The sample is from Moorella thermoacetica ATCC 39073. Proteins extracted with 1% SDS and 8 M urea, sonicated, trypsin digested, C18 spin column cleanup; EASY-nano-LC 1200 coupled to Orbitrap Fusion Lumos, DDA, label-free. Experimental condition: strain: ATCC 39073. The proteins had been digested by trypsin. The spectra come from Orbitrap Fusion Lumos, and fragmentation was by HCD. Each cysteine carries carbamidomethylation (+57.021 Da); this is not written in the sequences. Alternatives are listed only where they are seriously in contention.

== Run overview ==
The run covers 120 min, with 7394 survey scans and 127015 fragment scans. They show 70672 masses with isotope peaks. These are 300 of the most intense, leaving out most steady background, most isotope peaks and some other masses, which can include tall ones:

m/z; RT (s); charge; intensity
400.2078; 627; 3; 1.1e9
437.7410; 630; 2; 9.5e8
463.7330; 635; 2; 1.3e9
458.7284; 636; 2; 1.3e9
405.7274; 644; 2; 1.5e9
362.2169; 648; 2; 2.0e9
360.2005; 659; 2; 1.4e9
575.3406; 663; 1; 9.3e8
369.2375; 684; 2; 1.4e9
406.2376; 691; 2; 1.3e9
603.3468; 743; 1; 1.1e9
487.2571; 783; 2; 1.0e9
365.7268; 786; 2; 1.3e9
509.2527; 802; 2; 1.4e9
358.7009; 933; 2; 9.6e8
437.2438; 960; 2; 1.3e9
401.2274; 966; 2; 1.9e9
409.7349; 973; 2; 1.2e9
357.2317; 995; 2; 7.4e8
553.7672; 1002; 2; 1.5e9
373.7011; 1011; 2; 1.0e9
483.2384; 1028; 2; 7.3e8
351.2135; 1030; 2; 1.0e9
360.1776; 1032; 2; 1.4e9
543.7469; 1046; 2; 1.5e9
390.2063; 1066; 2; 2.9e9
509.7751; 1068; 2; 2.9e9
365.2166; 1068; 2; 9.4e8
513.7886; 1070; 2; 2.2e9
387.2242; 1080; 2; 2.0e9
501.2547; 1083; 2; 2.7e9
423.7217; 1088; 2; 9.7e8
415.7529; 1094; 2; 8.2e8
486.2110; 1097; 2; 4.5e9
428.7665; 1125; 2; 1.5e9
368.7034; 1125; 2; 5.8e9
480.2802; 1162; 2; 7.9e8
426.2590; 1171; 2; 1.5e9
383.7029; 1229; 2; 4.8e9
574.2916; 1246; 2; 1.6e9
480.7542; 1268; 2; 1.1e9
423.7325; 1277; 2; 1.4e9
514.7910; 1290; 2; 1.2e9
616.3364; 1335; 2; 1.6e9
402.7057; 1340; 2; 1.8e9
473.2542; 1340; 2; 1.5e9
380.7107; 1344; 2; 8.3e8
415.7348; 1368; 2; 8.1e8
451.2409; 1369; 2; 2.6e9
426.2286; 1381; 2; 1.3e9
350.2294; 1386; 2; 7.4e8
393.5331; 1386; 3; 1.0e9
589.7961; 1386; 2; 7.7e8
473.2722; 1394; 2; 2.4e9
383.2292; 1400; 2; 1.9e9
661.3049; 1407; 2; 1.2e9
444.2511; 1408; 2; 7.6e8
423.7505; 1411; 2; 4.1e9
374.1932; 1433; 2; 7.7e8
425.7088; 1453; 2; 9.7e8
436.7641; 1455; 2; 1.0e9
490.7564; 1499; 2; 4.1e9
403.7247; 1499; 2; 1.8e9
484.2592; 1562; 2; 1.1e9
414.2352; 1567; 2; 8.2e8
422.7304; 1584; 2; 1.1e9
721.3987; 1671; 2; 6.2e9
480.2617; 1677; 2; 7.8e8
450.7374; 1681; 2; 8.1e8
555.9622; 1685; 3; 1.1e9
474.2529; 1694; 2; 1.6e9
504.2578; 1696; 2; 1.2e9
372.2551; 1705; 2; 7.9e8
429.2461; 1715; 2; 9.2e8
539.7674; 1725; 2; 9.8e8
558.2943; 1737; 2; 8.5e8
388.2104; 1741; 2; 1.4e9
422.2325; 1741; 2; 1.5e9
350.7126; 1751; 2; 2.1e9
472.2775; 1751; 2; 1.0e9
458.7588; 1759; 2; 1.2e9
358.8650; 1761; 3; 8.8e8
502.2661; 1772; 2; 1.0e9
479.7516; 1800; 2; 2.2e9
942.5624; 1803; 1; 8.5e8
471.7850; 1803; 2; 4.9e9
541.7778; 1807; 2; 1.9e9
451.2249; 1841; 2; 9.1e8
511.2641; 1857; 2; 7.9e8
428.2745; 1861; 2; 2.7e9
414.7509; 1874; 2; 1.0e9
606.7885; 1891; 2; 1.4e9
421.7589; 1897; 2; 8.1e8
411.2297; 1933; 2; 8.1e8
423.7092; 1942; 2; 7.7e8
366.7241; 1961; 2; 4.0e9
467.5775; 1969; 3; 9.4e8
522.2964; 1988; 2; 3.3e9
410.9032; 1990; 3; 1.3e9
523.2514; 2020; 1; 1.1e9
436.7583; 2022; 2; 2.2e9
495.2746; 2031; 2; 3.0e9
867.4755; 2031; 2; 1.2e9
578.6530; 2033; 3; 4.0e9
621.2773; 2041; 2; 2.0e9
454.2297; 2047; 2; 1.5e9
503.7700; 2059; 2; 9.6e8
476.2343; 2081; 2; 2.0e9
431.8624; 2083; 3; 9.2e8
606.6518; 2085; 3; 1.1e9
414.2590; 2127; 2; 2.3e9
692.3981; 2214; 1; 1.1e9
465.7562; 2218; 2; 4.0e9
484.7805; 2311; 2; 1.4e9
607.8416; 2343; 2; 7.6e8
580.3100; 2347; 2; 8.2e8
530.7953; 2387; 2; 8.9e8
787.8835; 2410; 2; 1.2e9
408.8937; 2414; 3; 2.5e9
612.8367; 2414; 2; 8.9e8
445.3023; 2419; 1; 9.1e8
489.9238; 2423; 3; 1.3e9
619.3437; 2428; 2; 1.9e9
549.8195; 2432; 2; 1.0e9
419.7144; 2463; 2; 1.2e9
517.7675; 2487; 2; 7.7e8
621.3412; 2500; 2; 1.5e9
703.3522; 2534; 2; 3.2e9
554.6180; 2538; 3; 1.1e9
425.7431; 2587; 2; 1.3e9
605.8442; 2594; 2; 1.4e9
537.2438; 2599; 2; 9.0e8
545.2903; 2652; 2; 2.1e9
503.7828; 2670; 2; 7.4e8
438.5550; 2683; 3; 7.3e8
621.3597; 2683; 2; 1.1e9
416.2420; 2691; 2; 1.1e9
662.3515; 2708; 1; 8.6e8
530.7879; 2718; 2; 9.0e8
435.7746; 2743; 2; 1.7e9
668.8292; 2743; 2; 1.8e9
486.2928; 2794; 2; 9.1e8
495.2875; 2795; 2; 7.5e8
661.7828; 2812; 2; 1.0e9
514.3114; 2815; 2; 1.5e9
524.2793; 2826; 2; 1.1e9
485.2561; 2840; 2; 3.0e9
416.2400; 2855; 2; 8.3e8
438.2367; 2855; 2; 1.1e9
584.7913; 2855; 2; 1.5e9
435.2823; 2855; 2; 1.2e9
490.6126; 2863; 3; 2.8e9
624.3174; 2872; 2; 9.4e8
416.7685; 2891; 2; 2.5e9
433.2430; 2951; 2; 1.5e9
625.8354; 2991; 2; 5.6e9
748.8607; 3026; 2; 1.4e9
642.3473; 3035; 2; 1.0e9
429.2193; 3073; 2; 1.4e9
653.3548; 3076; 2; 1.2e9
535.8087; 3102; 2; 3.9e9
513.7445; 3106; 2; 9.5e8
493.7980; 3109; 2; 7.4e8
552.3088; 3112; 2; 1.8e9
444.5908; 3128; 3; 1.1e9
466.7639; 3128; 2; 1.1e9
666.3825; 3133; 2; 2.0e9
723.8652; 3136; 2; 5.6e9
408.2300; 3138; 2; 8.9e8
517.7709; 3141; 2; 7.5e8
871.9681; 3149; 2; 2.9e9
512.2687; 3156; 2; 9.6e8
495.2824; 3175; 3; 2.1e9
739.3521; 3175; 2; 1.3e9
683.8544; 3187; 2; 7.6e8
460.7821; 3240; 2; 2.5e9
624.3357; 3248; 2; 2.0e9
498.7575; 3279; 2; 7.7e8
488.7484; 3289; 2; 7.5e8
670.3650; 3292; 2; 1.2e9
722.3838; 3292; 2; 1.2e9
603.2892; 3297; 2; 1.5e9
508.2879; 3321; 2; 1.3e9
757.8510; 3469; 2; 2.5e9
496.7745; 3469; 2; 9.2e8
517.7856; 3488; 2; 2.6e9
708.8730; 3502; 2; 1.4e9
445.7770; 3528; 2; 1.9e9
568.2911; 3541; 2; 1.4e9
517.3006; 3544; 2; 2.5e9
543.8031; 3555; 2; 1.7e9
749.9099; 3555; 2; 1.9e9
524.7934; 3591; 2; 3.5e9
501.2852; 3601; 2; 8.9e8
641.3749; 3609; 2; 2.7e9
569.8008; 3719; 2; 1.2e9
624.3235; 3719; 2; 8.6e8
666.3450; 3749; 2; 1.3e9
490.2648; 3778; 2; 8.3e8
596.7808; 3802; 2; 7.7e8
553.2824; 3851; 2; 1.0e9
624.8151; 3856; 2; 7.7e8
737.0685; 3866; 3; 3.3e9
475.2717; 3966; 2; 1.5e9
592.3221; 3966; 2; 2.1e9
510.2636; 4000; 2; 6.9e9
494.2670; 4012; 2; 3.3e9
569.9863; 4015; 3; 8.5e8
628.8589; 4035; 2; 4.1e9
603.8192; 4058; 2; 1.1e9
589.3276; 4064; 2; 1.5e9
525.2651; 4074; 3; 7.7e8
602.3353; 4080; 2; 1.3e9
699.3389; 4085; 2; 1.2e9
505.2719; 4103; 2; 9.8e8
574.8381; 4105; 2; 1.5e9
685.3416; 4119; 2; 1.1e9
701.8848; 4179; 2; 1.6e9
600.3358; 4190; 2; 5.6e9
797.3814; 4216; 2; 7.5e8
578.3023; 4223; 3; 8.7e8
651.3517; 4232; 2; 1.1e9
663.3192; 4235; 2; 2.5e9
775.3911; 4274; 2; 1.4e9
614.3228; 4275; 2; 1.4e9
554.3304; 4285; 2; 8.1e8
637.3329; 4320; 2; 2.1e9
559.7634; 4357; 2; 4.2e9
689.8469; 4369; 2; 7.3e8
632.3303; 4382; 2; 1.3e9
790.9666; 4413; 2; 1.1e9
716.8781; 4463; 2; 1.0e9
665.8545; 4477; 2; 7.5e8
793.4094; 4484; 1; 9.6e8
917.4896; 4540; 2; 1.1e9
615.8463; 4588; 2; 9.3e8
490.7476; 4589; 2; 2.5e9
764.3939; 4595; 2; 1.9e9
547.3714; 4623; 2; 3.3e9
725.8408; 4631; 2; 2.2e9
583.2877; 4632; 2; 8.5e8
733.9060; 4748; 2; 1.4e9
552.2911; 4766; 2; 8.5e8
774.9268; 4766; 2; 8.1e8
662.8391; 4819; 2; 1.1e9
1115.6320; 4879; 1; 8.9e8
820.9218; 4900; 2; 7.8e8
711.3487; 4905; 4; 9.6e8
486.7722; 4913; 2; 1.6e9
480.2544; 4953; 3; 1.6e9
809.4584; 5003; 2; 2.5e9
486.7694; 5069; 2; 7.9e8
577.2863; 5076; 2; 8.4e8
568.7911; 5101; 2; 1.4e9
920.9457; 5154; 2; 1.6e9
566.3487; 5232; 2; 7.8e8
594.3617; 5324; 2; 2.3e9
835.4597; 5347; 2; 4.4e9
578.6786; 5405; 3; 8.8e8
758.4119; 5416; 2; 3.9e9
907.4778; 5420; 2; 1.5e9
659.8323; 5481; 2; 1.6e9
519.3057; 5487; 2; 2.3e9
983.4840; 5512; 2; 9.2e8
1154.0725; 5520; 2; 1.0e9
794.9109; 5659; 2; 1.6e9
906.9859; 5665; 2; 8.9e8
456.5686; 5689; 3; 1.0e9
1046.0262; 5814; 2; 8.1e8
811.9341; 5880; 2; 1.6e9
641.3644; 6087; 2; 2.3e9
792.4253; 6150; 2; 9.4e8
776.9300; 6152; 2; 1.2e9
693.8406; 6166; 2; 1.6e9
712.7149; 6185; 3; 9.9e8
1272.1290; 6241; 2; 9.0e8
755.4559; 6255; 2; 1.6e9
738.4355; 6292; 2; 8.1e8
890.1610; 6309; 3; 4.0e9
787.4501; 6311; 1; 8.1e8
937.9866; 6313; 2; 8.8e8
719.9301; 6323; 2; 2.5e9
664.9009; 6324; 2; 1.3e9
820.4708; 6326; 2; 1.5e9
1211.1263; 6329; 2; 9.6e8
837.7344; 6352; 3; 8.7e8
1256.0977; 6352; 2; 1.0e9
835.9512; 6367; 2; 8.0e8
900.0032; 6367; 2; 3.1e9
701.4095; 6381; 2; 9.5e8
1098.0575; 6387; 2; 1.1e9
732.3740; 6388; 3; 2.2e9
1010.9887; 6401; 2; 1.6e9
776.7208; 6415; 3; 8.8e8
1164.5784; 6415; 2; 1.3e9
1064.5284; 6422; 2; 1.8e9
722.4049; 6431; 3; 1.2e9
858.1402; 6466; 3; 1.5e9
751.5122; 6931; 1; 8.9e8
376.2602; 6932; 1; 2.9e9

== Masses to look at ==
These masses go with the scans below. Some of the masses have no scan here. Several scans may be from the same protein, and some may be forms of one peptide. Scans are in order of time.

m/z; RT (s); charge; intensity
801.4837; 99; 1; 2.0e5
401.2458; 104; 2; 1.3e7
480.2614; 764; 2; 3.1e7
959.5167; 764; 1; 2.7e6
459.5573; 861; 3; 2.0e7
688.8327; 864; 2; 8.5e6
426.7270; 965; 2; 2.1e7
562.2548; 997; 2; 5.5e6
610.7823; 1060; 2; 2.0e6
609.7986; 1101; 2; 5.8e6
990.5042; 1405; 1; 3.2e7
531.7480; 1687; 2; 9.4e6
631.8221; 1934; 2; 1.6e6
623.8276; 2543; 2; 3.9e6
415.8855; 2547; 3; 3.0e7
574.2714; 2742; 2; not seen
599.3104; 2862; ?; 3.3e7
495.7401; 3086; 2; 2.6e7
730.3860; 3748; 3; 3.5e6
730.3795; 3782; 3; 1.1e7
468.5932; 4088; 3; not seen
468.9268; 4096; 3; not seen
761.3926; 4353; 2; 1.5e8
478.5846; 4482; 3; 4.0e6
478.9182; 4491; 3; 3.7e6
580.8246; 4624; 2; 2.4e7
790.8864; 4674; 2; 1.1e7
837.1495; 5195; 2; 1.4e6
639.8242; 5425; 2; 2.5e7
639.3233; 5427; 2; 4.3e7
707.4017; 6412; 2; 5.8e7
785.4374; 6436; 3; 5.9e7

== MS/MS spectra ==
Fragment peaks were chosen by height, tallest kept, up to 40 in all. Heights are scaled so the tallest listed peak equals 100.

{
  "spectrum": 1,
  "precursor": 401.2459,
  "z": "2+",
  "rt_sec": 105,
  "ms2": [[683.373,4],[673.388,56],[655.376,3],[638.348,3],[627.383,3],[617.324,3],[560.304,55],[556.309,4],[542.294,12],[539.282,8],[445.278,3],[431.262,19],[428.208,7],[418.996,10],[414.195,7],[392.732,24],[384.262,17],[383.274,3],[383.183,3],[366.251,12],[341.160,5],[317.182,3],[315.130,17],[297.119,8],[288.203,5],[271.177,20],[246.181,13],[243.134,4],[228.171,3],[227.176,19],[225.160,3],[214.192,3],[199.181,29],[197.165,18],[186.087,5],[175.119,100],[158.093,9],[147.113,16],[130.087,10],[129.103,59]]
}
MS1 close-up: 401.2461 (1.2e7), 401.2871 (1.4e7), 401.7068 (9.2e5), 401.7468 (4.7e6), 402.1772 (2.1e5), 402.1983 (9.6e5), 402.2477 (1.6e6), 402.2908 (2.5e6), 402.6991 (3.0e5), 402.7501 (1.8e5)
Matched peaks: 147.113: y_1 | 246.181: y_2 | 431.262: y_4 | 560.304: y_5 | 673.388: y_6 | 556.309: b_5 | 655.376: b_6 | 129.103: y_1-H2O | 130.087: y_1-NH3 | 228.171: y_2-H2O | 542.294: y_5-H2O | 225.160: b_2-NH3 | 539.282: b_5-NH3 | 638.348: b_6-NH3 | 214.192: a_2 | 627.383: a_6 | 392.732: precursor-NH3++ | 297.119: EGQ-H2O internal | 315.130: EGQ internal
Potential peptides:
1. KIEGQVK, secure, 99%
Protein: Copper-sensing transcriptional repressor CsoR (Moth_1674, Q2RHW3)

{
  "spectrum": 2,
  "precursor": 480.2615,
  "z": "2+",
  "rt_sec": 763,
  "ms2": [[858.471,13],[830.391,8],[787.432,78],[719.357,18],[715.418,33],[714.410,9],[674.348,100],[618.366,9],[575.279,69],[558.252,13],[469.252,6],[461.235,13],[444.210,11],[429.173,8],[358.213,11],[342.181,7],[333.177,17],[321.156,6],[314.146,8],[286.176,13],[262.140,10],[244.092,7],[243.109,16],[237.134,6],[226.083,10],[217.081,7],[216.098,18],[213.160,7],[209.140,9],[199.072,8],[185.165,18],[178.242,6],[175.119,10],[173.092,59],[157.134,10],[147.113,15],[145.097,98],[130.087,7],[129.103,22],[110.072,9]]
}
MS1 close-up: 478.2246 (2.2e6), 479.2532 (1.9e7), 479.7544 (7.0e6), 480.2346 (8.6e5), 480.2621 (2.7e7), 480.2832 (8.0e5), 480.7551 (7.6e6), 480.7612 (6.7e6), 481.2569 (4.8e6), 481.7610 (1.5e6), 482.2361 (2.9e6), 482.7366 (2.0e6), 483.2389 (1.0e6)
Matched peaks: 147.113: y_1 | 262.140: y_2 | 333.177: y_3 | 461.235: y_4 | 575.279: y_5 | 674.348: y_6 | 787.432: y_7 | 858.471: y_8 | 173.092: b_2 | 286.176: b_3 | 129.103: y_1-H2O | 130.087: y_1-NH3 | 444.210: y_4-NH3 | 558.252: y_5-NH3 | 145.097: a_2 | 185.165: IV-CO internal | 213.160: IV internal | 243.109: NQ internal | 314.146: NQA internal | 342.181: VNQ internal | 429.173: NQAD internal
Potential peptides:
1. TAIVNQADK, secure, 99%
Protein: Copper-sensing transcriptional repressor CsoR (Moth_1674, Q2RHW3)

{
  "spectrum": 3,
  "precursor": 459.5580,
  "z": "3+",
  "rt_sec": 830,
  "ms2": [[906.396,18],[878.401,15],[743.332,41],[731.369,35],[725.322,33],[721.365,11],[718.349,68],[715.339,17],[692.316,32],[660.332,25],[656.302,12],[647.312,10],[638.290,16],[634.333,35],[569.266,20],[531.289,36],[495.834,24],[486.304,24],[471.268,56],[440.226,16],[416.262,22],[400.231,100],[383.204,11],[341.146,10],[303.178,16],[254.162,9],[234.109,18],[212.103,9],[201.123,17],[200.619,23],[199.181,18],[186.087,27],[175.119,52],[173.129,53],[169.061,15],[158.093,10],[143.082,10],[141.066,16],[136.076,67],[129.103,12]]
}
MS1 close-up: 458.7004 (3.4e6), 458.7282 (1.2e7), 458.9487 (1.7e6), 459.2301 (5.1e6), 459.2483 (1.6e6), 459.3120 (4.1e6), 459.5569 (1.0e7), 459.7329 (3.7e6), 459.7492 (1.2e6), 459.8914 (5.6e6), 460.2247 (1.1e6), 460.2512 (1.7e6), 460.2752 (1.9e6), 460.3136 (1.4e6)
Matched peaks: 175.119: y_1 | 303.178: y_2 | 400.231: y_3 | 200.619: y_3++ | 471.268: y_4 | 634.333: y_5 | 721.365: y_6 | 254.162: b_2 | 440.226: b_4 | 569.266: b_5 | 656.302: b_6 | 743.332: b_7 | 906.396: b_8 | 158.093: y_1-NH3 | 383.204: y_3-NH3 | 212.103: b_4-NH3++ | 638.290: b_6-H2O | 725.322: b_7-H2O | 715.339: a_7 | 878.401: a_8 | 136.076: imm(Y)
Potential peptides:
1. RPGEESSYAPQR, secure, 99%
Protein: Copper-sensing transcriptional repressor CsoR (Moth_1674, Q2RHW3)
Probable co-eluting peptide: ANAEDLQR (2+, m/z 458.73): 186.087: b_2 | 416.262: y_3 | 531.289: y_4 | 660.332: y_5 | 731.369: y_6

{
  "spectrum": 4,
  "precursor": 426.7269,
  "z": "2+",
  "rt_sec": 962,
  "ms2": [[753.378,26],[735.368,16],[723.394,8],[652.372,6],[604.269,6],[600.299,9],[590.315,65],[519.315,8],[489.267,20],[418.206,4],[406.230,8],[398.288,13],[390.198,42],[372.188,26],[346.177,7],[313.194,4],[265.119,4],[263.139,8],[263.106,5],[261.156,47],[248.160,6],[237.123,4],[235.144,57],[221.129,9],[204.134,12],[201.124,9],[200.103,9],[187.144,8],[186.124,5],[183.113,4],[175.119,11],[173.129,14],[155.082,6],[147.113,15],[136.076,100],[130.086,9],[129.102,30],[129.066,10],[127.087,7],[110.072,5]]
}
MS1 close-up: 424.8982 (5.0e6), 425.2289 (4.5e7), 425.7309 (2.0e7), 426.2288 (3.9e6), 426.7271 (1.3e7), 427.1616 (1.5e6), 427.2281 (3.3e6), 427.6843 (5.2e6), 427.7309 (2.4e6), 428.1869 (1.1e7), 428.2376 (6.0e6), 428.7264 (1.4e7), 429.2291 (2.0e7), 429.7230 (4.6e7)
Matched peaks: 147.113: y_1 | 204.134: y_2 | 261.156: y_3 | 390.198: y_4 | 489.267: y_5 | 590.315: y_6 | 753.378: y_7 | 263.139: b_2 | 129.102: y_1-H2O | 130.086: y_1-NH3 | 186.124: y_2-H2O | 372.188: y_4-H2O | 735.368: y_7-H2O | 346.177: b_3-H2O | 235.144: a_2 | 173.129: TV-CO internal | 183.113: TV-H2O internal | 201.124: TV internal | 237.123: YT-CO internal | 265.119: YT internal | 136.076: imm(Y)
Potential peptides:
1. VYTVEGGK, secure, 99%
Protein: 4Fe-4S ferredoxin, iron-sulfur binding protein (Moth_1388, Q2RIN8)

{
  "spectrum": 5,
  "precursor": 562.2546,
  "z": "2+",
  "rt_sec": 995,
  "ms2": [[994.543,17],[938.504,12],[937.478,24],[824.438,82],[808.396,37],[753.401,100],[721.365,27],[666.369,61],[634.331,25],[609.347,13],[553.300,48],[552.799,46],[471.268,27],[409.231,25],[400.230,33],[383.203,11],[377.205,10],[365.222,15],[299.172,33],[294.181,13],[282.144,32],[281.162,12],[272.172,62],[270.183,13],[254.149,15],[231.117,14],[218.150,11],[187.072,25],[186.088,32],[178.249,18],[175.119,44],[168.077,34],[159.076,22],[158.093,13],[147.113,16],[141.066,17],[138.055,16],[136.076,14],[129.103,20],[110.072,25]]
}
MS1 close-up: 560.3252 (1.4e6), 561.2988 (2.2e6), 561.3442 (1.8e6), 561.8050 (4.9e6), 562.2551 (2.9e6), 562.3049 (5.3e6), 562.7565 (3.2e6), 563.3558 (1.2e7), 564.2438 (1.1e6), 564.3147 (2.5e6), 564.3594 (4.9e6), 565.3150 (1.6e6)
Against scan 3, this peptide measures about 253.16 Da lighter. Shared peaks include scan 3's y_1, y_3, y_4, y_5 and y_6. Shifted by that mass: that scan's b_4 to 187.072 (b_2 here).
Matched peaks: 175.119: y_1 | 400.230: y_3 | 471.268: y_4 | 634.331: y_5 | 721.365: y_6 | 808.396: y_7 | 187.072: b_2 | 158.093: y_1-NH3 | 383.203: y_3-NH3 | 159.076: a_2 | 136.076: imm(Y)
Potential peptides:
1. GEESSYAPQR, secure, 99%
Protein: Copper-sensing transcriptional repressor CsoR (Moth_1674, Q2RHW3)

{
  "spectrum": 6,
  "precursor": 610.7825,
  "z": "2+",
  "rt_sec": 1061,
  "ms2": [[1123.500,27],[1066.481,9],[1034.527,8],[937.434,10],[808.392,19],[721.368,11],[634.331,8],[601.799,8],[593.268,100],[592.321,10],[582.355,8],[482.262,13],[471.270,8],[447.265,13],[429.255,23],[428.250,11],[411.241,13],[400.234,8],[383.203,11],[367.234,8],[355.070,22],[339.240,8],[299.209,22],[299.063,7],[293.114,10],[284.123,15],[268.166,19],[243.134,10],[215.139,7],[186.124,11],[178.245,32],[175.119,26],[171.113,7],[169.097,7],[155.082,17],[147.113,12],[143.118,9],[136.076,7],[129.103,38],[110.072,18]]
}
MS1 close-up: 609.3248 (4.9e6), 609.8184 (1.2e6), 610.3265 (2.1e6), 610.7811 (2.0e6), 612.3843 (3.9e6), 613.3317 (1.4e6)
Relative to scan 5, the neutral mass is about 97.06 Da heavier. The peaks in common include scan 5's y_1, y_3, y_4, y_5, y_6 and y_7. Moved by the same mass: scan 5's b_2 to 284.123 (b_3 here).
Matched peaks: 175.119: y_1 | 400.234: y_3 | 471.270: y_4 | 634.331: y_5 | 721.368: y_6 | 808.392: y_7 | 937.434: y_8 | 1066.481: y_9 | 1123.500: y_10 | 155.082: b_2 | 284.123: b_3 | 383.203: y_3-NH3 | 136.076: imm(Y)
Potential peptides:
1. PGEESSYAPQR, secure, 99%
Protein: Copper-sensing transcriptional repressor CsoR (Moth_1674, Q2RHW3)

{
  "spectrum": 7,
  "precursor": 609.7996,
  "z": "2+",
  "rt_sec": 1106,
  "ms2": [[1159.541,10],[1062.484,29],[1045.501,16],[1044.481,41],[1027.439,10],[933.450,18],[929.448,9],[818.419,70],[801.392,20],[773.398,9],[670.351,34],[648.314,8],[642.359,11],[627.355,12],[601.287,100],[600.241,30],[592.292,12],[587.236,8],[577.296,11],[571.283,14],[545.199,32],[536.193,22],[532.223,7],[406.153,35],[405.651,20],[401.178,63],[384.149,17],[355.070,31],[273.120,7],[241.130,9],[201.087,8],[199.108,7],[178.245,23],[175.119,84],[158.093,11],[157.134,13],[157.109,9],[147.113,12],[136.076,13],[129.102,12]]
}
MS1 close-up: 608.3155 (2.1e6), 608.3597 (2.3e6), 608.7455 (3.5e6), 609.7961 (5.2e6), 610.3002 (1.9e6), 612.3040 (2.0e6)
Matched peaks: 175.119: y_1 | 648.314: y_5 | 818.419: y_7 | 933.450: y_8 | 1062.484: y_9 | 401.178: b_3 | 571.283: b_5 | 670.351: b_6 | 801.392: b_7 | 929.448: b_8 | 1044.481: b_9 | 157.109: y_1-H2O | 158.093: y_1-NH3 | 273.120: y_2-NH3 | 532.223: y_4-NH3 | 384.149: b_3-NH3 | 642.359: a_6 | 773.398: a_7 | 601.287: precursor-NH3++
Potential peptides:
1. REDGIVMQDR, secure, 99%
Protein: 4Fe-4S ferredoxin, iron-sulfur binding protein (Moth_1388, Q2RIN8)

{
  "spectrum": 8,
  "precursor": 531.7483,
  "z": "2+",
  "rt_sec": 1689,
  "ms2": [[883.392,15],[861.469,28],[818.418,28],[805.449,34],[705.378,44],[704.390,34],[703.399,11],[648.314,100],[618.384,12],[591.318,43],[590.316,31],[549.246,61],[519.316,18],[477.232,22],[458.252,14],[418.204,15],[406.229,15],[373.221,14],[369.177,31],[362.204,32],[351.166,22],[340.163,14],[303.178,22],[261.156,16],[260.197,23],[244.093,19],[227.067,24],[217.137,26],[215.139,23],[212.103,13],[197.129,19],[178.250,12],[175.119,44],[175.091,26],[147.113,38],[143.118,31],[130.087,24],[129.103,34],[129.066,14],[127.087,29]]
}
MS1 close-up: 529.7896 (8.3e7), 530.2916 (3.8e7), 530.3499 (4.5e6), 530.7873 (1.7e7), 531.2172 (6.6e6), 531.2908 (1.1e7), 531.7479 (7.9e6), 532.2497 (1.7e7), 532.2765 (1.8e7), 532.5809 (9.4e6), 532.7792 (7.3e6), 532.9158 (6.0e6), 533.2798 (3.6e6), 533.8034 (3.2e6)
Compared with scan 7, the neutral mass is about 156.10 Da lighter. The peaks in common include scan 7's y_1, y_5 and y_7.
Matched peaks: 175.119: y_1 | 418.204: y_3 | 549.246: y_4 | 648.314: y_5 | 818.418: y_7 | 227.067: b_2-H2O
Potential peptides:
1. EDGIVMQDR, secure, 99%
Protein: 4Fe-4S ferredoxin, iron-sulfur binding protein (Moth_1388, Q2RIN8)
Probable co-eluting peptide: AMDQVIASTK (2+, m/z 532.28): 147.113: y_1 | 406.229: y_4 | 519.316: y_5 | 618.384: y_6 | 861.469: y_8

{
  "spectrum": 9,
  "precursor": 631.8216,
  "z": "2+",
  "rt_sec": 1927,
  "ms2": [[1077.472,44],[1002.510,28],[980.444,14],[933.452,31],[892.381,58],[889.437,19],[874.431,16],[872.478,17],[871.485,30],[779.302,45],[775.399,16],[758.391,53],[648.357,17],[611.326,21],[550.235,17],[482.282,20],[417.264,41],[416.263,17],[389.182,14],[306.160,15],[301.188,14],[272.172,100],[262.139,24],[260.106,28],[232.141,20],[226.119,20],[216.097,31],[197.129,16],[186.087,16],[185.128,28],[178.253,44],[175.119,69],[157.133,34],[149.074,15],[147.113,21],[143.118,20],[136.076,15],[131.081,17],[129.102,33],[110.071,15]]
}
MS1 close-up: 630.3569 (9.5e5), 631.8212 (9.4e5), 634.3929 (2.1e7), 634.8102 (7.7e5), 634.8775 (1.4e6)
Matched peaks: 175.119: y_1 | 482.282: y_4 | 611.326: y_5 | 758.391: y_6 | 871.485: y_7 | 226.119: b_3-H2O | 129.102: a_2 | 110.071: imm(H)
Potential peptides:
1. VGSM(+15.99)IFEAHVR as its M+1 isotope, secure, 99%
Protein: Copper-sensing transcriptional repressor CsoR (Moth_1674, Q2RHW3)

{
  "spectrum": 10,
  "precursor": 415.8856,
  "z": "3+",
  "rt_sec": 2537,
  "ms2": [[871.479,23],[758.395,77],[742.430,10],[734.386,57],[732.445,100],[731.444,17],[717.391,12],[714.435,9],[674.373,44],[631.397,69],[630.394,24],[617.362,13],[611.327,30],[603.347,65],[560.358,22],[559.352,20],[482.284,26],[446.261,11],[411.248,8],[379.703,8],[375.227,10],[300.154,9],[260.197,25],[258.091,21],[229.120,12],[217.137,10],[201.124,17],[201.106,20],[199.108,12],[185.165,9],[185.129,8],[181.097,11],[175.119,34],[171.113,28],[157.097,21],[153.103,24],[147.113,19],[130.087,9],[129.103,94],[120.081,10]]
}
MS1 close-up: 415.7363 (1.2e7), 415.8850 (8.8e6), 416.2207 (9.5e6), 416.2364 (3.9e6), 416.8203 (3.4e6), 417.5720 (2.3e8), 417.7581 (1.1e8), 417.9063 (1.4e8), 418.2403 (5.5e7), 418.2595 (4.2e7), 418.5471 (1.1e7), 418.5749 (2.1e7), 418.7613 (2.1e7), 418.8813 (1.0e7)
Matched peaks: 175.119: y_1 | 411.248: y_3 | 482.284: y_4 | 611.327: y_5 | 758.395: y_6 | 379.703: y_6++ | 871.479: y_7 | 157.097: b_2 | 129.103: a_2 | 120.081: imm(F)
Potential peptides:
1. VGSMIFEAHVR, secure, 99%
Protein: Copper-sensing transcriptional repressor CsoR (Moth_1674, Q2RHW3)

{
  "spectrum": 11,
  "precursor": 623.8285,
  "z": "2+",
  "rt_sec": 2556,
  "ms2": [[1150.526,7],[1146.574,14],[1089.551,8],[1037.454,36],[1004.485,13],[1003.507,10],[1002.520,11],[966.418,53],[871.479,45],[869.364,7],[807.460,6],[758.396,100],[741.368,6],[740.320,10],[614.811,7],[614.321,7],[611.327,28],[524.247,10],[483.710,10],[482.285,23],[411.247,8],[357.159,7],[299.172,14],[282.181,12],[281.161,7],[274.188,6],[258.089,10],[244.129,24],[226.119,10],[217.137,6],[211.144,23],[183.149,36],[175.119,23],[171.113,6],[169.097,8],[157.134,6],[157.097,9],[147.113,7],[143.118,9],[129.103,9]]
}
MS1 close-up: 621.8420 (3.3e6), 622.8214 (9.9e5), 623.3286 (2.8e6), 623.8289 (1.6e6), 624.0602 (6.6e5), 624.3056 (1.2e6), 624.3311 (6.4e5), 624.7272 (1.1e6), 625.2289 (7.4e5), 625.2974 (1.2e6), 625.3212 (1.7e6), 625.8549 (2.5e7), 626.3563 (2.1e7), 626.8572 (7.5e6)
Matched peaks: 175.119: y_1 | 274.188: y_2 | 411.247: y_3 | 482.285: y_4 | 611.327: y_5 | 758.396: y_6 | 871.479: y_7 | 1002.520: y_8 | 1089.551: y_9 | 1146.574: y_10 | 157.097: b_2 | 244.129: b_3 | 741.368: y_6-NH3 | 226.119: b_3-H2O | 357.159: b_4-H2O | 129.103: a_2 | 614.321: precursor-H2O++ | 614.811: precursor-NH3++
Potential peptides:
1. VGSMIFEAHVR as its M+1 isotope, secure, 99%
Protein: Copper-sensing transcriptional repressor CsoR (Moth_1674, Q2RHW3)

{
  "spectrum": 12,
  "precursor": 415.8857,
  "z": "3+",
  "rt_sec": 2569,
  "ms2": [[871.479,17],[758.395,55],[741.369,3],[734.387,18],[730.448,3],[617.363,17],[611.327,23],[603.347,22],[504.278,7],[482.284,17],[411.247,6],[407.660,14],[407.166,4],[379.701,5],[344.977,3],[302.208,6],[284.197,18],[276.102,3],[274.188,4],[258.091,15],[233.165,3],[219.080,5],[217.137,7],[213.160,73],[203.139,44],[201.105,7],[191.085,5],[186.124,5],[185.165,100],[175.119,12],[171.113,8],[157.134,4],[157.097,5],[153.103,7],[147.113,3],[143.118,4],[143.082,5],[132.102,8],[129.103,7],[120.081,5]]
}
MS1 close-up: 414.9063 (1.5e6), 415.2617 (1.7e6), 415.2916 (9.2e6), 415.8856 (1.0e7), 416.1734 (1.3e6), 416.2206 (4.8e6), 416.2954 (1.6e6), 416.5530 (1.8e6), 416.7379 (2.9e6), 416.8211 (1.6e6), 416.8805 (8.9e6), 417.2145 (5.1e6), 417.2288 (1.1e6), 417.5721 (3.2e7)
The same precursor as scan 10. Recurring here: that scan's b_2, y_1, y_3, y_4, y_5, y_6, y_6++ and y_7.
Matched peaks: 175.119: y_1 | 274.188: y_2 | 411.247: y_3 | 482.284: y_4 | 611.327: y_5 | 758.395: y_6 | 379.701: y_6++ | 871.479: y_7 | 157.097: b_2 | 741.369: y_6-NH3 | 129.103: a_2 | 258.091: GSM-H2O internal | 276.102: GSM internal | 120.081: imm(F)
Potential peptides:
1. VGSMIFEAHVR, secure, 99%
Protein: Copper-sensing transcriptional repressor CsoR (Moth_1674, Q2RHW3)

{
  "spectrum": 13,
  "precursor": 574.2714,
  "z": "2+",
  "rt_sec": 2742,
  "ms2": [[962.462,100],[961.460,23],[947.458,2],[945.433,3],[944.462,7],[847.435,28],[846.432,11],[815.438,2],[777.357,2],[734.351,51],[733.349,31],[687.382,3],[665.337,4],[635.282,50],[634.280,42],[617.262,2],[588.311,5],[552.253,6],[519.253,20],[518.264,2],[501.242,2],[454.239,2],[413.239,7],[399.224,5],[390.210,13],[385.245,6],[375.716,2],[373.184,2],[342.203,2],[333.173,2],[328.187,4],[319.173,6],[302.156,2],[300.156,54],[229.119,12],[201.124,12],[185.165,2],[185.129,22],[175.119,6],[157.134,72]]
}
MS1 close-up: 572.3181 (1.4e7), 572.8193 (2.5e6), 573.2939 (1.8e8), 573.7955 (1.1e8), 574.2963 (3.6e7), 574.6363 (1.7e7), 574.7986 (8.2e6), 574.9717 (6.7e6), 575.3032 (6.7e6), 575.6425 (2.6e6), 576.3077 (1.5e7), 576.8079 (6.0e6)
Matched peaks: 175.119: y_1 | 777.357: y_7 | 947.458: y_9
Potential peptides:
1. AEGLAEAMEAR, favoured, 70%
2. AEGLAAEMEAR, outside chance, 20%
Protein: Cobalt transport protein (Moth_2427, Q2RFT0), if the peptide is right
Probable co-eluting peptide: AIDLVDEAGSR (2+, m/z 573.29): 185.129: b_2 | 300.156: b_3 | 319.173: y_3 | 390.210: y_4 | 413.239: b_4 | 519.253: y_5 | 634.280: y_6 | 733.349: y_7 | 846.432: y_8 | 961.460: y_9

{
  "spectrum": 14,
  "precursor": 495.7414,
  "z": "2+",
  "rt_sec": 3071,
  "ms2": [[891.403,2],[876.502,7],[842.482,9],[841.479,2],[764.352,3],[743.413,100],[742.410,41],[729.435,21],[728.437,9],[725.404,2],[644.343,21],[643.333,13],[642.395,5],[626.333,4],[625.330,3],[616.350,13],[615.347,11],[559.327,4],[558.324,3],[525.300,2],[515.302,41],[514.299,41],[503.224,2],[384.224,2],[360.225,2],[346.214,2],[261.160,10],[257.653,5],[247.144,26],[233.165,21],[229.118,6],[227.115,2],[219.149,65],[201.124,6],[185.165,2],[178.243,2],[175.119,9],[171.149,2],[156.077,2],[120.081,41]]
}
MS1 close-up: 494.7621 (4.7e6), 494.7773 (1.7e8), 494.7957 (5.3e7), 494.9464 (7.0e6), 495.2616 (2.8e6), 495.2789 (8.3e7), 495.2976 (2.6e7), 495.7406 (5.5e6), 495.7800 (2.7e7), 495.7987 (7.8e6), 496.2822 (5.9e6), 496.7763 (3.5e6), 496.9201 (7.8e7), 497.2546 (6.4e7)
Matched peaks: 156.077: y_1 | 227.115: y_2 | 503.224: y_4 | 891.403: y_8 | 120.081: imm(F)
Potential peptides:
1. VGSMIFEAH, uncertain, 45%
2. something else, uncertain, 55%
Protein: Copper-sensing transcriptional repressor CsoR (Moth_1674, Q2RHW3), if the peptide is right

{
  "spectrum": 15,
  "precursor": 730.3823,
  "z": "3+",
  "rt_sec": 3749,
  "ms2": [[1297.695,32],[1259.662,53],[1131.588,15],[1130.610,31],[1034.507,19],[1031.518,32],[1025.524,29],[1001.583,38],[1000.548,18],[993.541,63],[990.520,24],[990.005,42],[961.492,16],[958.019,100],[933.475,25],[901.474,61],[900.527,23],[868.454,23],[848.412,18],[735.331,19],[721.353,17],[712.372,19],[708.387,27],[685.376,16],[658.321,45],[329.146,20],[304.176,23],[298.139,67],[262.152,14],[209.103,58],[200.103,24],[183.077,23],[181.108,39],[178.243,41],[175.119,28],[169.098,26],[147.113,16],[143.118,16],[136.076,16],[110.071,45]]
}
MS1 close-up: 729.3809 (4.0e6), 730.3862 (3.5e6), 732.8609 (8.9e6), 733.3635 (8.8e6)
Matched peaks: 175.119: y_1 | 658.321: y_6 | 1297.695: y_12 | 868.454: y_16++ | 961.492: y_18++ | 143.118: a_2 | 110.071: imm(H)
Potential peptides:
1. GLPDASITHPSITIQPADEAR, probable, 90%
Protein: 4Fe-4S ferredoxin, iron-sulfur binding protein (Moth_1388, Q2RIN8)

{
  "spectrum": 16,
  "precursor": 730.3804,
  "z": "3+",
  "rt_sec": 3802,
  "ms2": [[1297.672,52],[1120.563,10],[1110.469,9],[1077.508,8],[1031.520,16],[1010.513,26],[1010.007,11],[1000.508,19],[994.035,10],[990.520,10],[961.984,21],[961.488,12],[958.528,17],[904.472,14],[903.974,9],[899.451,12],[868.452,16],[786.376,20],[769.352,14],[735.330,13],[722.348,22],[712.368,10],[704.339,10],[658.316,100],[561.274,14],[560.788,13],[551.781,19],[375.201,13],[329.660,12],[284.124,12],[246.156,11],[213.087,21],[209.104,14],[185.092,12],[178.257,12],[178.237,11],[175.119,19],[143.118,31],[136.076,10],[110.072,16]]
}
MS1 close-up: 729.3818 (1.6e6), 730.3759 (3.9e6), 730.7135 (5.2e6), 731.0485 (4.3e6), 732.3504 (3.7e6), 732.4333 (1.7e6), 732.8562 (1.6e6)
The same precursor as scan 15. The peaks in common include scan 15's y_1, y_6, y_12, y_16++ and y_18++.
Matched peaks: 175.119: y_1 | 246.156: y_2 | 375.201: y_3 | 658.316: y_6 | 329.660: y_6++ | 786.376: y_7 | 899.451: y_8 | 1000.508: y_9 | 1297.672: y_12 | 868.452: y_16++ | 903.974: y_17++ | 961.488: y_18++ | 1010.007: y_19++ | 769.352: y_7-NH3 | 143.118: a_2 | 185.092: PS internal | 213.087: PD internal | 284.124: PDA internal | 110.072: imm(H) | 904.472: y_17++ isotope | 961.984: y_18++ isotope | 1010.513: y_19++ isotope
Potential peptides:
1. GLPDASITHPSITIQPADEAR, secure, 99%
Protein: 4Fe-4S ferredoxin, iron-sulfur binding protein (Moth_1388, Q2RIN8)

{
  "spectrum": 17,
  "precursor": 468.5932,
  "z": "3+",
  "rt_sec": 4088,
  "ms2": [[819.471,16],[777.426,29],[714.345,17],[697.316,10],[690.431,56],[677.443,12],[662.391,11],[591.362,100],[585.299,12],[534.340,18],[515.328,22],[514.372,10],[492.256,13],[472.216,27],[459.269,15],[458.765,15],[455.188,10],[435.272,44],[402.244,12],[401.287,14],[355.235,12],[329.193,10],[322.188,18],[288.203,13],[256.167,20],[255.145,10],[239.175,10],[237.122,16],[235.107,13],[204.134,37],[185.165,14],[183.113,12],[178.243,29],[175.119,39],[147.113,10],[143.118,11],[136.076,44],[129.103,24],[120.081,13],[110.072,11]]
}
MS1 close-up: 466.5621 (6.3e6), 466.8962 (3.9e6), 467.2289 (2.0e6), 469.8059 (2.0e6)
Matched peaks: 175.119: y_1 | 322.188: y_2 | 435.272: y_3 | 534.340: y_4 | 591.362: y_5 | 690.431: y_6 | 819.471: y_7 | 472.216: b_4 | 585.299: b_5 | 714.345: b_6 | 455.188: b_4-NH3 | 697.316: b_6-NH3 | 256.167: VGV internal | 120.081: imm(F)
Potential peptides:
1. DKNNLEVGVLFR, secure, 99%
Protein: 4Fe-4S ferredoxin, iron-sulfur binding protein (Moth_1388, Q2RIN8)

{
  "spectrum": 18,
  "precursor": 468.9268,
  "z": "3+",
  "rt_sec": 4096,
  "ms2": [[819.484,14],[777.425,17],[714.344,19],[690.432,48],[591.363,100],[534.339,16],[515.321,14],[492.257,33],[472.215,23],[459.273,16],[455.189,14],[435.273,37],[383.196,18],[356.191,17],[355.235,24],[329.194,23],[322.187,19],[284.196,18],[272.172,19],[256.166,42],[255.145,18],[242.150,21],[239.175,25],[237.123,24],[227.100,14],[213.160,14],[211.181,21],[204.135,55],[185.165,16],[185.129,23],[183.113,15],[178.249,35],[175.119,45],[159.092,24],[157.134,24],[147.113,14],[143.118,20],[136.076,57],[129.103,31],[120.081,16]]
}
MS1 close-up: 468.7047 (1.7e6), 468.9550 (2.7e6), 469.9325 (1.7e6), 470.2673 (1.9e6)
Matched peaks: 175.119: y_1 | 322.187: y_2 | 435.273: y_3 | 534.339: y_4 | 591.363: y_5 | 690.432: y_6 | 472.215: b_4 | 714.344: b_6 | 227.100: b_2-NH3 | 455.189: b_4-NH3 | 256.166: VGV internal | 120.081: imm(F)
Potential peptides:
1. DKNNLEVGVLFR as its M+1 isotope, secure, 99%
Protein: 4Fe-4S ferredoxin, iron-sulfur binding protein (Moth_1388, Q2RIN8)

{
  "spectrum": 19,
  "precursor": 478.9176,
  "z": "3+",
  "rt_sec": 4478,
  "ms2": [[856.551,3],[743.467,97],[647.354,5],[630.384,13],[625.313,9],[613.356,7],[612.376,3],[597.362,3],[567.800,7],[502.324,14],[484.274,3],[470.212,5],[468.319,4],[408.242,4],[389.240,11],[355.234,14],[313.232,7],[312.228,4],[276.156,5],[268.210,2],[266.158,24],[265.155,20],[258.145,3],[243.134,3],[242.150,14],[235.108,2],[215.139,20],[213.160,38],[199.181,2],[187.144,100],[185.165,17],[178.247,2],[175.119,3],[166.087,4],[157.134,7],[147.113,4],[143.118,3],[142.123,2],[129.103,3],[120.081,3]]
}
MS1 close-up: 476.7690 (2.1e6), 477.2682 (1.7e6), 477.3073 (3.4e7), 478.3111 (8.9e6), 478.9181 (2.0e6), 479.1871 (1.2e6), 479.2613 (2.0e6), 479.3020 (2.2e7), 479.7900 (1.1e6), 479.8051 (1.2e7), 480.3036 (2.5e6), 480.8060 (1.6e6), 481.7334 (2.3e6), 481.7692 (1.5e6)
Matched peaks: 175.119: y_1 | 408.242: y_6++ | 567.800: y_9++ | 625.313: y_10++ | 157.134: a_2 | 120.081: imm(F)
Potential peptides:
1. ALDFGDIEELRR as its M+1 isotope, favoured, 70%
2. something else, outside chance, 30%
Protein: 4Fe-4S ferredoxin, iron-sulfur binding protein (Moth_1388, Q2RIN8), if the peptide is right

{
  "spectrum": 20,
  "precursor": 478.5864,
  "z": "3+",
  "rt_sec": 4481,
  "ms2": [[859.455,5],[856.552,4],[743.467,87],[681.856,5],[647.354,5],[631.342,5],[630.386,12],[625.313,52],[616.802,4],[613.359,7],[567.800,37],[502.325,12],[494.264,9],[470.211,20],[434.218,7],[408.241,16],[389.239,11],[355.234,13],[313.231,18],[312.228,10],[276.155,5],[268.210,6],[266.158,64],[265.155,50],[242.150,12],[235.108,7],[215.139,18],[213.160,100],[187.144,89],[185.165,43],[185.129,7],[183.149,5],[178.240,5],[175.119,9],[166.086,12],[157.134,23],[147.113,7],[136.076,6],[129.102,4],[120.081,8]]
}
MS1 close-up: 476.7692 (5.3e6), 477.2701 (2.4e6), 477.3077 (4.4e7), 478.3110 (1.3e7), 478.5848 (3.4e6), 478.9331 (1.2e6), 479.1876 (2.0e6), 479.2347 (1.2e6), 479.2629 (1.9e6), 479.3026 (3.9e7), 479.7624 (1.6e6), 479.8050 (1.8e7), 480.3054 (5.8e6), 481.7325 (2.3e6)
Matched peaks: 175.119: y_1 | 408.241: y_6++ | 494.264: y_8++ | 567.800: y_9++ | 625.313: y_10++ | 681.856: y_11++ | 185.129: b_2 | 616.802: y_10-NH3++ | 157.134: a_2 | 120.081: imm(F)
Potential peptides:
1. ALDFGDIEELRR, secure, 99%
Protein: 4Fe-4S ferredoxin, iron-sulfur binding protein (Moth_1388, Q2RIN8)
Probable co-eluting peptide: TILQILEK (2+, m/z 479.30): 147.113: y_1 | 215.139: b_2 | 276.155: y_2 | 389.239: y_3 | 502.325: y_4 | 630.386: y_5 | 743.467: y_6 | 856.552: y_7

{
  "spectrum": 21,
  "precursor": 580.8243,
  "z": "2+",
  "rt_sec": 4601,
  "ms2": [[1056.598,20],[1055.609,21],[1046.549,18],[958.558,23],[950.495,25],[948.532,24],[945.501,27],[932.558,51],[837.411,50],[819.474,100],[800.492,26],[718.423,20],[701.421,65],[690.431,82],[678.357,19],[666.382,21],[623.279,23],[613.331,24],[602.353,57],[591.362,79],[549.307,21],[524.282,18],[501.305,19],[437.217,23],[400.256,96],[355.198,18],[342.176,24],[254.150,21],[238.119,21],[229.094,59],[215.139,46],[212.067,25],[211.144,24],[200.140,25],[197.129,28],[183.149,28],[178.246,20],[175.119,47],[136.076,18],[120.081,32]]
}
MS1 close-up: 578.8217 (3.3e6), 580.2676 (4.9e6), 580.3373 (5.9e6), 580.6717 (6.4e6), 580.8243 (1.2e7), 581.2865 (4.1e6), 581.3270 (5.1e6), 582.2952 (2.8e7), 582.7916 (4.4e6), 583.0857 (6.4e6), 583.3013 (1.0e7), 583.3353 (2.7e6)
Compared with scan 17, this peptide measures about 243.12 Da lighter. The peaks in common include that scan's y_1, y_5, y_6 and y_7. Shifted by that mass: scan 17's b_4 to 229.094 (b_2 here), b_5 to 342.176 (b_3 here).
Matched peaks: 175.119: y_1 | 591.362: y_5 | 690.431: y_6 | 819.474: y_7 | 932.558: y_8 | 229.094: b_2 | 342.176: b_3 | 212.067: b_2-NH3 | 120.081: imm(F)
Potential peptides:
1. NNLEVGVLFR, secure, 99%
Protein: 4Fe-4S ferredoxin, iron-sulfur binding protein (Moth_1388, Q2RIN8)

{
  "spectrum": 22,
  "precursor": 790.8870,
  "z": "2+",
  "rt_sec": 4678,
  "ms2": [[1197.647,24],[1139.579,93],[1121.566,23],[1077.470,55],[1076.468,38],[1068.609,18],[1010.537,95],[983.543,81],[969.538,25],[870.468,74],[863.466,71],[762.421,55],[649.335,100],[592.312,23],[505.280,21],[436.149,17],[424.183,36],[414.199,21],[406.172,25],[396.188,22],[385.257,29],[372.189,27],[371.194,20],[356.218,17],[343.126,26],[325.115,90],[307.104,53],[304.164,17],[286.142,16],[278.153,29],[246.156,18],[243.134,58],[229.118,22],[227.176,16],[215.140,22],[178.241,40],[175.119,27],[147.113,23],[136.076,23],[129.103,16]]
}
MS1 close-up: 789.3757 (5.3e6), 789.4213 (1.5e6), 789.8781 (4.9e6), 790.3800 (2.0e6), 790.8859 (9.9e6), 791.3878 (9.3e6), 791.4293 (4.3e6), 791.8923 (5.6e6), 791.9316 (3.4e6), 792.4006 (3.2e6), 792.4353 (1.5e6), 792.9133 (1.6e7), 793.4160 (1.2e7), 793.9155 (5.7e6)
Matched peaks: none made
Potential peptides: no confident match

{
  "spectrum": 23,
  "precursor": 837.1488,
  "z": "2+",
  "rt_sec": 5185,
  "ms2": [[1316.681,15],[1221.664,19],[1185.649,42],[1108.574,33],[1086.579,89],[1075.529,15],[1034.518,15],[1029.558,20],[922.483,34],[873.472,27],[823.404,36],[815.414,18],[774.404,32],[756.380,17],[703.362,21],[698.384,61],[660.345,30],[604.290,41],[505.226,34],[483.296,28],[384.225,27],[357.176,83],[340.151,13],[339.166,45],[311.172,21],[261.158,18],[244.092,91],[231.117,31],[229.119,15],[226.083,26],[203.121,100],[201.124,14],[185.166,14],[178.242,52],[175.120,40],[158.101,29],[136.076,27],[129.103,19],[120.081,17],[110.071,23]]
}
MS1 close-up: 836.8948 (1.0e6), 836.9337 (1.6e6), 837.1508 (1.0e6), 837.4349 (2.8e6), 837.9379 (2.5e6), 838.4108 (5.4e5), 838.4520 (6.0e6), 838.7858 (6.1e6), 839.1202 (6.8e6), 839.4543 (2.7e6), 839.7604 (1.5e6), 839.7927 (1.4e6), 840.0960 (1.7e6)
Matched peaks: none made
Potential peptides: unassigned
Several fragments fit a peptide of similar m/z: ENLMVGGVVAVVDENK (2+, m/z 836.93): 244.092: b_2 | 261.158: y_2 | 357.176: b_3 | 505.226: y_4 | 604.290: y_5 | 703.362: y_6 | 774.404: y_7 | 873.472: y_8 | 1029.558: y_10 | 1086.579: y_11 | 1185.649: y_12 | 1316.681: y_13

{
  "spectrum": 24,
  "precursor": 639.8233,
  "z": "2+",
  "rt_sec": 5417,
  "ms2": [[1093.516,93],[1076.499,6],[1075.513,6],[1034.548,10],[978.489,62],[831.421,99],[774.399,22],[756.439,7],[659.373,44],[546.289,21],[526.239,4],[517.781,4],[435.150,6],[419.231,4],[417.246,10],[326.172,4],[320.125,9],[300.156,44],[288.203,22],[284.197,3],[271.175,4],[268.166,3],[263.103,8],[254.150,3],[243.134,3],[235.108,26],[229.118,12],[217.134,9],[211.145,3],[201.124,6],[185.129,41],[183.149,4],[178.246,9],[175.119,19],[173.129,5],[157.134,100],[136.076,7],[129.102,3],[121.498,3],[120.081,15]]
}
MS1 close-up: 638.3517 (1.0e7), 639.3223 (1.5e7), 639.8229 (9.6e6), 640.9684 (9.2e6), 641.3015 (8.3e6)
Matched peaks: 175.119: y_1 | 288.203: y_2 | 417.246: y_3 | 546.289: y_4 | 659.373: y_5 | 774.399: y_6 | 831.421: y_7 | 978.489: y_8 | 1093.516: y_9 | 185.129: b_2 | 300.156: b_3 | 271.175: y_2-NH3 | 1075.513: y_9-H2O | 1076.499: y_9-NH3 | 157.134: a_2 | 201.124: LD-CO internal | 229.118: LD internal | 235.108: DF-CO internal | 243.134: IE internal | 263.103: DF internal | 320.125: DFG internal | 435.150: DFGD internal | 120.081: imm(F)
Potential peptides:
1. ALDFGDIEELR as its M+1 isotope, secure, 99%
Protein: 4Fe-4S ferredoxin, iron-sulfur binding protein (Moth_1388, Q2RIN8)

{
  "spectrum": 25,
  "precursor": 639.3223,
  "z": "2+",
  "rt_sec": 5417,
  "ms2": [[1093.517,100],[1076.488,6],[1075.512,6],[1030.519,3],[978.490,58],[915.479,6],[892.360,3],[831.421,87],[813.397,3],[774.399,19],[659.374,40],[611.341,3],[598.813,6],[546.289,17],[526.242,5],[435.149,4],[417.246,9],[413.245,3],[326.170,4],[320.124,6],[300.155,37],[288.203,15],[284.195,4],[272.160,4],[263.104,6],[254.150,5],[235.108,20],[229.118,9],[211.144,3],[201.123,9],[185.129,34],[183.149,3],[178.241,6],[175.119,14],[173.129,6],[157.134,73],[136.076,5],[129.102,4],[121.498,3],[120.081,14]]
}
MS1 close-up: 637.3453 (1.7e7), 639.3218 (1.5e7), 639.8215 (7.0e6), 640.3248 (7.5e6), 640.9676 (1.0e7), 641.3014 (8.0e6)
Matched peaks: 175.119: y_1 | 288.203: y_2 | 417.246: y_3 | 546.289: y_4 | 659.374: y_5 | 774.399: y_6 | 831.421: y_7 | 978.490: y_8 | 1093.517: y_9 | 185.129: b_2 | 300.155: b_3 | 1075.512: y_9-H2O | 1076.488: y_9-NH3 | 157.134: a_2 | 272.160: a_3 | 201.123: LD-CO internal | 229.118: LD internal | 235.108: DF-CO internal | 263.104: DF internal | 320.124: DFG internal | 435.149: DFGD internal | 120.081: imm(F)
Potential peptides:
1. ALDFGDIEELR, secure, 99%
Protein: 4Fe-4S ferredoxin, iron-sulfur binding protein (Moth_1388, Q2RIN8)

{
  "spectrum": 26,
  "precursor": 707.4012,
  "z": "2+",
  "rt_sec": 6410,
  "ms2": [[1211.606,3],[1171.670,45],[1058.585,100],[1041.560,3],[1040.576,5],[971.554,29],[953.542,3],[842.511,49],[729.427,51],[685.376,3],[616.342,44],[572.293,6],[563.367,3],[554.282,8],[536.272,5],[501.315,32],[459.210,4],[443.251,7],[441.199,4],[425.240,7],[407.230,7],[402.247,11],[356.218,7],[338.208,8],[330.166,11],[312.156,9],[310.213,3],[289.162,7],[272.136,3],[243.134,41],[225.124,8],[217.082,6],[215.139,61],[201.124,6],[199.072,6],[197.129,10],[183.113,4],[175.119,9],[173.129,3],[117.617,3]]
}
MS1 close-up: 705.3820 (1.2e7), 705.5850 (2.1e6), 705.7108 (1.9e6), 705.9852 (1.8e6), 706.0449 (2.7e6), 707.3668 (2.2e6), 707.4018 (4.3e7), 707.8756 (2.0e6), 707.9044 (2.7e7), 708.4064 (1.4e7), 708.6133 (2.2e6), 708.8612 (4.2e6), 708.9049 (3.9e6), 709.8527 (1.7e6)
Matched peaks: 175.119: y_1 | 289.162: y_2 | 402.247: y_3 | 501.315: y_4 | 616.342: y_5 | 729.427: y_6 | 842.511: y_7 | 971.554: y_8 | 1058.585: y_9 | 1171.670: y_10 | 243.134: b_2 | 356.218: b_3 | 443.251: b_4 | 572.293: b_5 | 685.376: b_6 | 272.136: y_2-NH3 | 953.542: y_8-H2O | 1040.576: y_9-H2O | 1041.560: y_9-NH3 | 225.124: b_2-H2O | 338.208: b_3-H2O | 425.240: b_4-H2O | 554.282: b_5-H2O | 215.139: a_2 | 173.129: IS-CO internal | 183.113: IS-H2O internal | 199.072: SE-H2O internal | 201.124: IS internal | 217.082: SE internal | 312.156: ISE-H2O internal | 330.166: ISE internal
Potential peptides:
1. EIISELIDVLNR, secure, 99%
Protein: Copper-sensing transcriptional repressor CsoR (Moth_1674, Q2RHW3)

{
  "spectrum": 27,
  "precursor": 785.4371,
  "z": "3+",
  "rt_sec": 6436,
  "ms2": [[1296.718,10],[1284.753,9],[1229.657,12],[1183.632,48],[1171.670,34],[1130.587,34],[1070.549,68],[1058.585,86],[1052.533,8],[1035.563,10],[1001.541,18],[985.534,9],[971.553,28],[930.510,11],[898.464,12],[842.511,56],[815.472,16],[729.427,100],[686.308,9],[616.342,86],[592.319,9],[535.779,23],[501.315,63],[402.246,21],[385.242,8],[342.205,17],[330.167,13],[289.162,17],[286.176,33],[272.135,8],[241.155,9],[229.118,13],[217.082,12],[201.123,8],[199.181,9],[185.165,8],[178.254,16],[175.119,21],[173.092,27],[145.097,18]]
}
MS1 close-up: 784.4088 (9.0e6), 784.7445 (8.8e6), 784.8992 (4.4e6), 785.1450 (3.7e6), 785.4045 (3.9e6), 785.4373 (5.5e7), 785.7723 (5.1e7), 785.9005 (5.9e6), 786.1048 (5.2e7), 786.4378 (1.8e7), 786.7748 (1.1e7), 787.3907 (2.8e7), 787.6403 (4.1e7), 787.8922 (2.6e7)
Relative to scan 26, this peptide measures about 940.50 Da heavier. The peaks in common include scan 26's y_3, y_4, y_5, y_6, y_7, y_8, y_9 and y_10. Shifted by that mass: that scan's b_2 to 1183.632 (b_11 here), b_3 to 1296.718 (b_12 here).
Matched peaks: 175.119: y_1 | 289.162: y_2 | 402.246: y_3 | 501.315: y_4 | 616.342: y_5 | 729.427: y_6 | 842.511: y_7 | 971.553: y_8 | 1058.585: y_9 | 1171.670: y_10 | 1284.753: y_11 | 985.534: y_17++ | 173.092: b_2 | 286.176: b_3 | 385.242: b_4 | 1070.549: b_10 | 535.779: b_10++ | 1183.632: b_11 | 592.319: b_11++ | 1296.718: b_12 | 272.135: y_2-NH3 | 1052.533: b_10-H2O | 145.097: a_2 | 201.123: IS internal | 217.082: SE internal | 229.118: ID internal | 330.167: ISE internal | 342.205: LID internal
Potential peptides:
1. TAIVNQADKEIISELIDVLNR, secure, 99%
Protein: Copper-sensing transcriptional repressor CsoR (Moth_1674, Q2RHW3)

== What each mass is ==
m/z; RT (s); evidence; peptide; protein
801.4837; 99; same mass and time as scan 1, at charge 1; KIEGQVK; Copper-sensing transcriptional repressor CsoR (Q2RHW3)
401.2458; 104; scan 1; KIEGQVK; Copper-sensing transcriptional repressor CsoR (Q2RHW3)
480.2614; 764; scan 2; TAIVNQADK; Copper-sensing transcriptional repressor CsoR (Q2RHW3)
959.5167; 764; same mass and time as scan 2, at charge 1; TAIVNQADK; Copper-sensing transcriptional repressor CsoR (Q2RHW3)
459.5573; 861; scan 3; RPGEESSYAPQR; Copper-sensing transcriptional repressor CsoR (Q2RHW3)
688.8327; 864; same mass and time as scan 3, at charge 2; RPGEESSYAPQR; Copper-sensing transcriptional repressor CsoR (Q2RHW3)
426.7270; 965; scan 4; VYTVEGGK; 4Fe-4S ferredoxin, iron-sulfur binding protein (Q2RIN8)
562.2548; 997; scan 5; GEESSYAPQR; Copper-sensing transcriptional repressor CsoR (Q2RHW3)
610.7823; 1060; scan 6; PGEESSYAPQR; Copper-sensing transcriptional repressor CsoR (Q2RHW3)
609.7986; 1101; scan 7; REDGIVMQDR; 4Fe-4S ferredoxin, iron-sulfur binding protein (Q2RIN8)
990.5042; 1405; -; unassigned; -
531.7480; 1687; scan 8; EDGIVMQDR; 4Fe-4S ferredoxin, iron-sulfur binding protein (Q2RIN8)
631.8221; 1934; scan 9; VGSM(+15.99)IFEAHVR as its M+1 isotope; Copper-sensing transcriptional repressor CsoR (Q2RHW3)
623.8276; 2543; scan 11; VGSMIFEAHVR as its M+1 isotope; Copper-sensing transcriptional repressor CsoR (Q2RHW3)
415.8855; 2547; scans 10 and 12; VGSMIFEAHVR; Copper-sensing transcriptional repressor CsoR (Q2RHW3)
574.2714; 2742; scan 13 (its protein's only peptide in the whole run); AEGLAEAMEAR (uncertain); Cobalt transport protein (Q2RFT0), if the peptide is right (rests on one peptide)
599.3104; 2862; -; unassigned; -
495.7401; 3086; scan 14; VGSMIFEAH (only a guess); Copper-sensing transcriptional repressor CsoR (Q2RHW3), if the peptide is right
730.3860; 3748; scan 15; GLPDASITHPSITIQPADEAR; 4Fe-4S ferredoxin, iron-sulfur binding protein (Q2RIN8)
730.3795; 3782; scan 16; GLPDASITHPSITIQPADEAR; 4Fe-4S ferredoxin, iron-sulfur binding protein (Q2RIN8)
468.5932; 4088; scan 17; DKNNLEVGVLFR; 4Fe-4S ferredoxin, iron-sulfur binding protein (Q2RIN8)
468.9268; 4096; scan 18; DKNNLEVGVLFR as its M+1 isotope; 4Fe-4S ferredoxin, iron-sulfur binding protein (Q2RIN8)
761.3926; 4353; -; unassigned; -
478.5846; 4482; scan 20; ALDFGDIEELRR; 4Fe-4S ferredoxin, iron-sulfur binding protein (Q2RIN8)
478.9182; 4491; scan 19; ALDFGDIEELRR as its M+1 isotope (uncertain); 4Fe-4S ferredoxin, iron-sulfur binding protein (Q2RIN8), if the peptide is right
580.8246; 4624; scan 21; NNLEVGVLFR; 4Fe-4S ferredoxin, iron-sulfur binding protein (Q2RIN8)
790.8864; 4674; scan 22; unassigned; -
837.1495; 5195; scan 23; unassigned; -
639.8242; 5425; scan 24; ALDFGDIEELR as its M+1 isotope; 4Fe-4S ferredoxin, iron-sulfur binding protein (Q2RIN8)
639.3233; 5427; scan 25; ALDFGDIEELR; 4Fe-4S ferredoxin, iron-sulfur binding protein (Q2RIN8)
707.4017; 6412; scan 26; EIISELIDVLNR; Copper-sensing transcriptional repressor CsoR (Q2RHW3)
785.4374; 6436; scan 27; TAIVNQADKEIISELIDVLNR; Copper-sensing transcriptional repressor CsoR (Q2RHW3)

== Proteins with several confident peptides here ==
- Scans 1, 2, 3, 5, 6, 9, 10, 11, 12, 26 and 27: 8 peptides of Copper-sensing transcriptional repressor CsoR (Moth_1674, Q2RHW3). These scans cover residues 4-15, 24-30, 59-69 and 74-94 of its 97 residues. Scan 14 may belong here too.
- Scans 4, 7, 8, 15, 16, 17, 18, 20, 21, 24 and 25: 8 peptides of 4Fe-4S ferredoxin, iron-sulfur binding protein (Moth_1388, Q2RIN8). These scans cover residues 25-36, 38-45, 78-87, 140-151 and 161-181 of its 182 residues. Scan 19 may belong here too.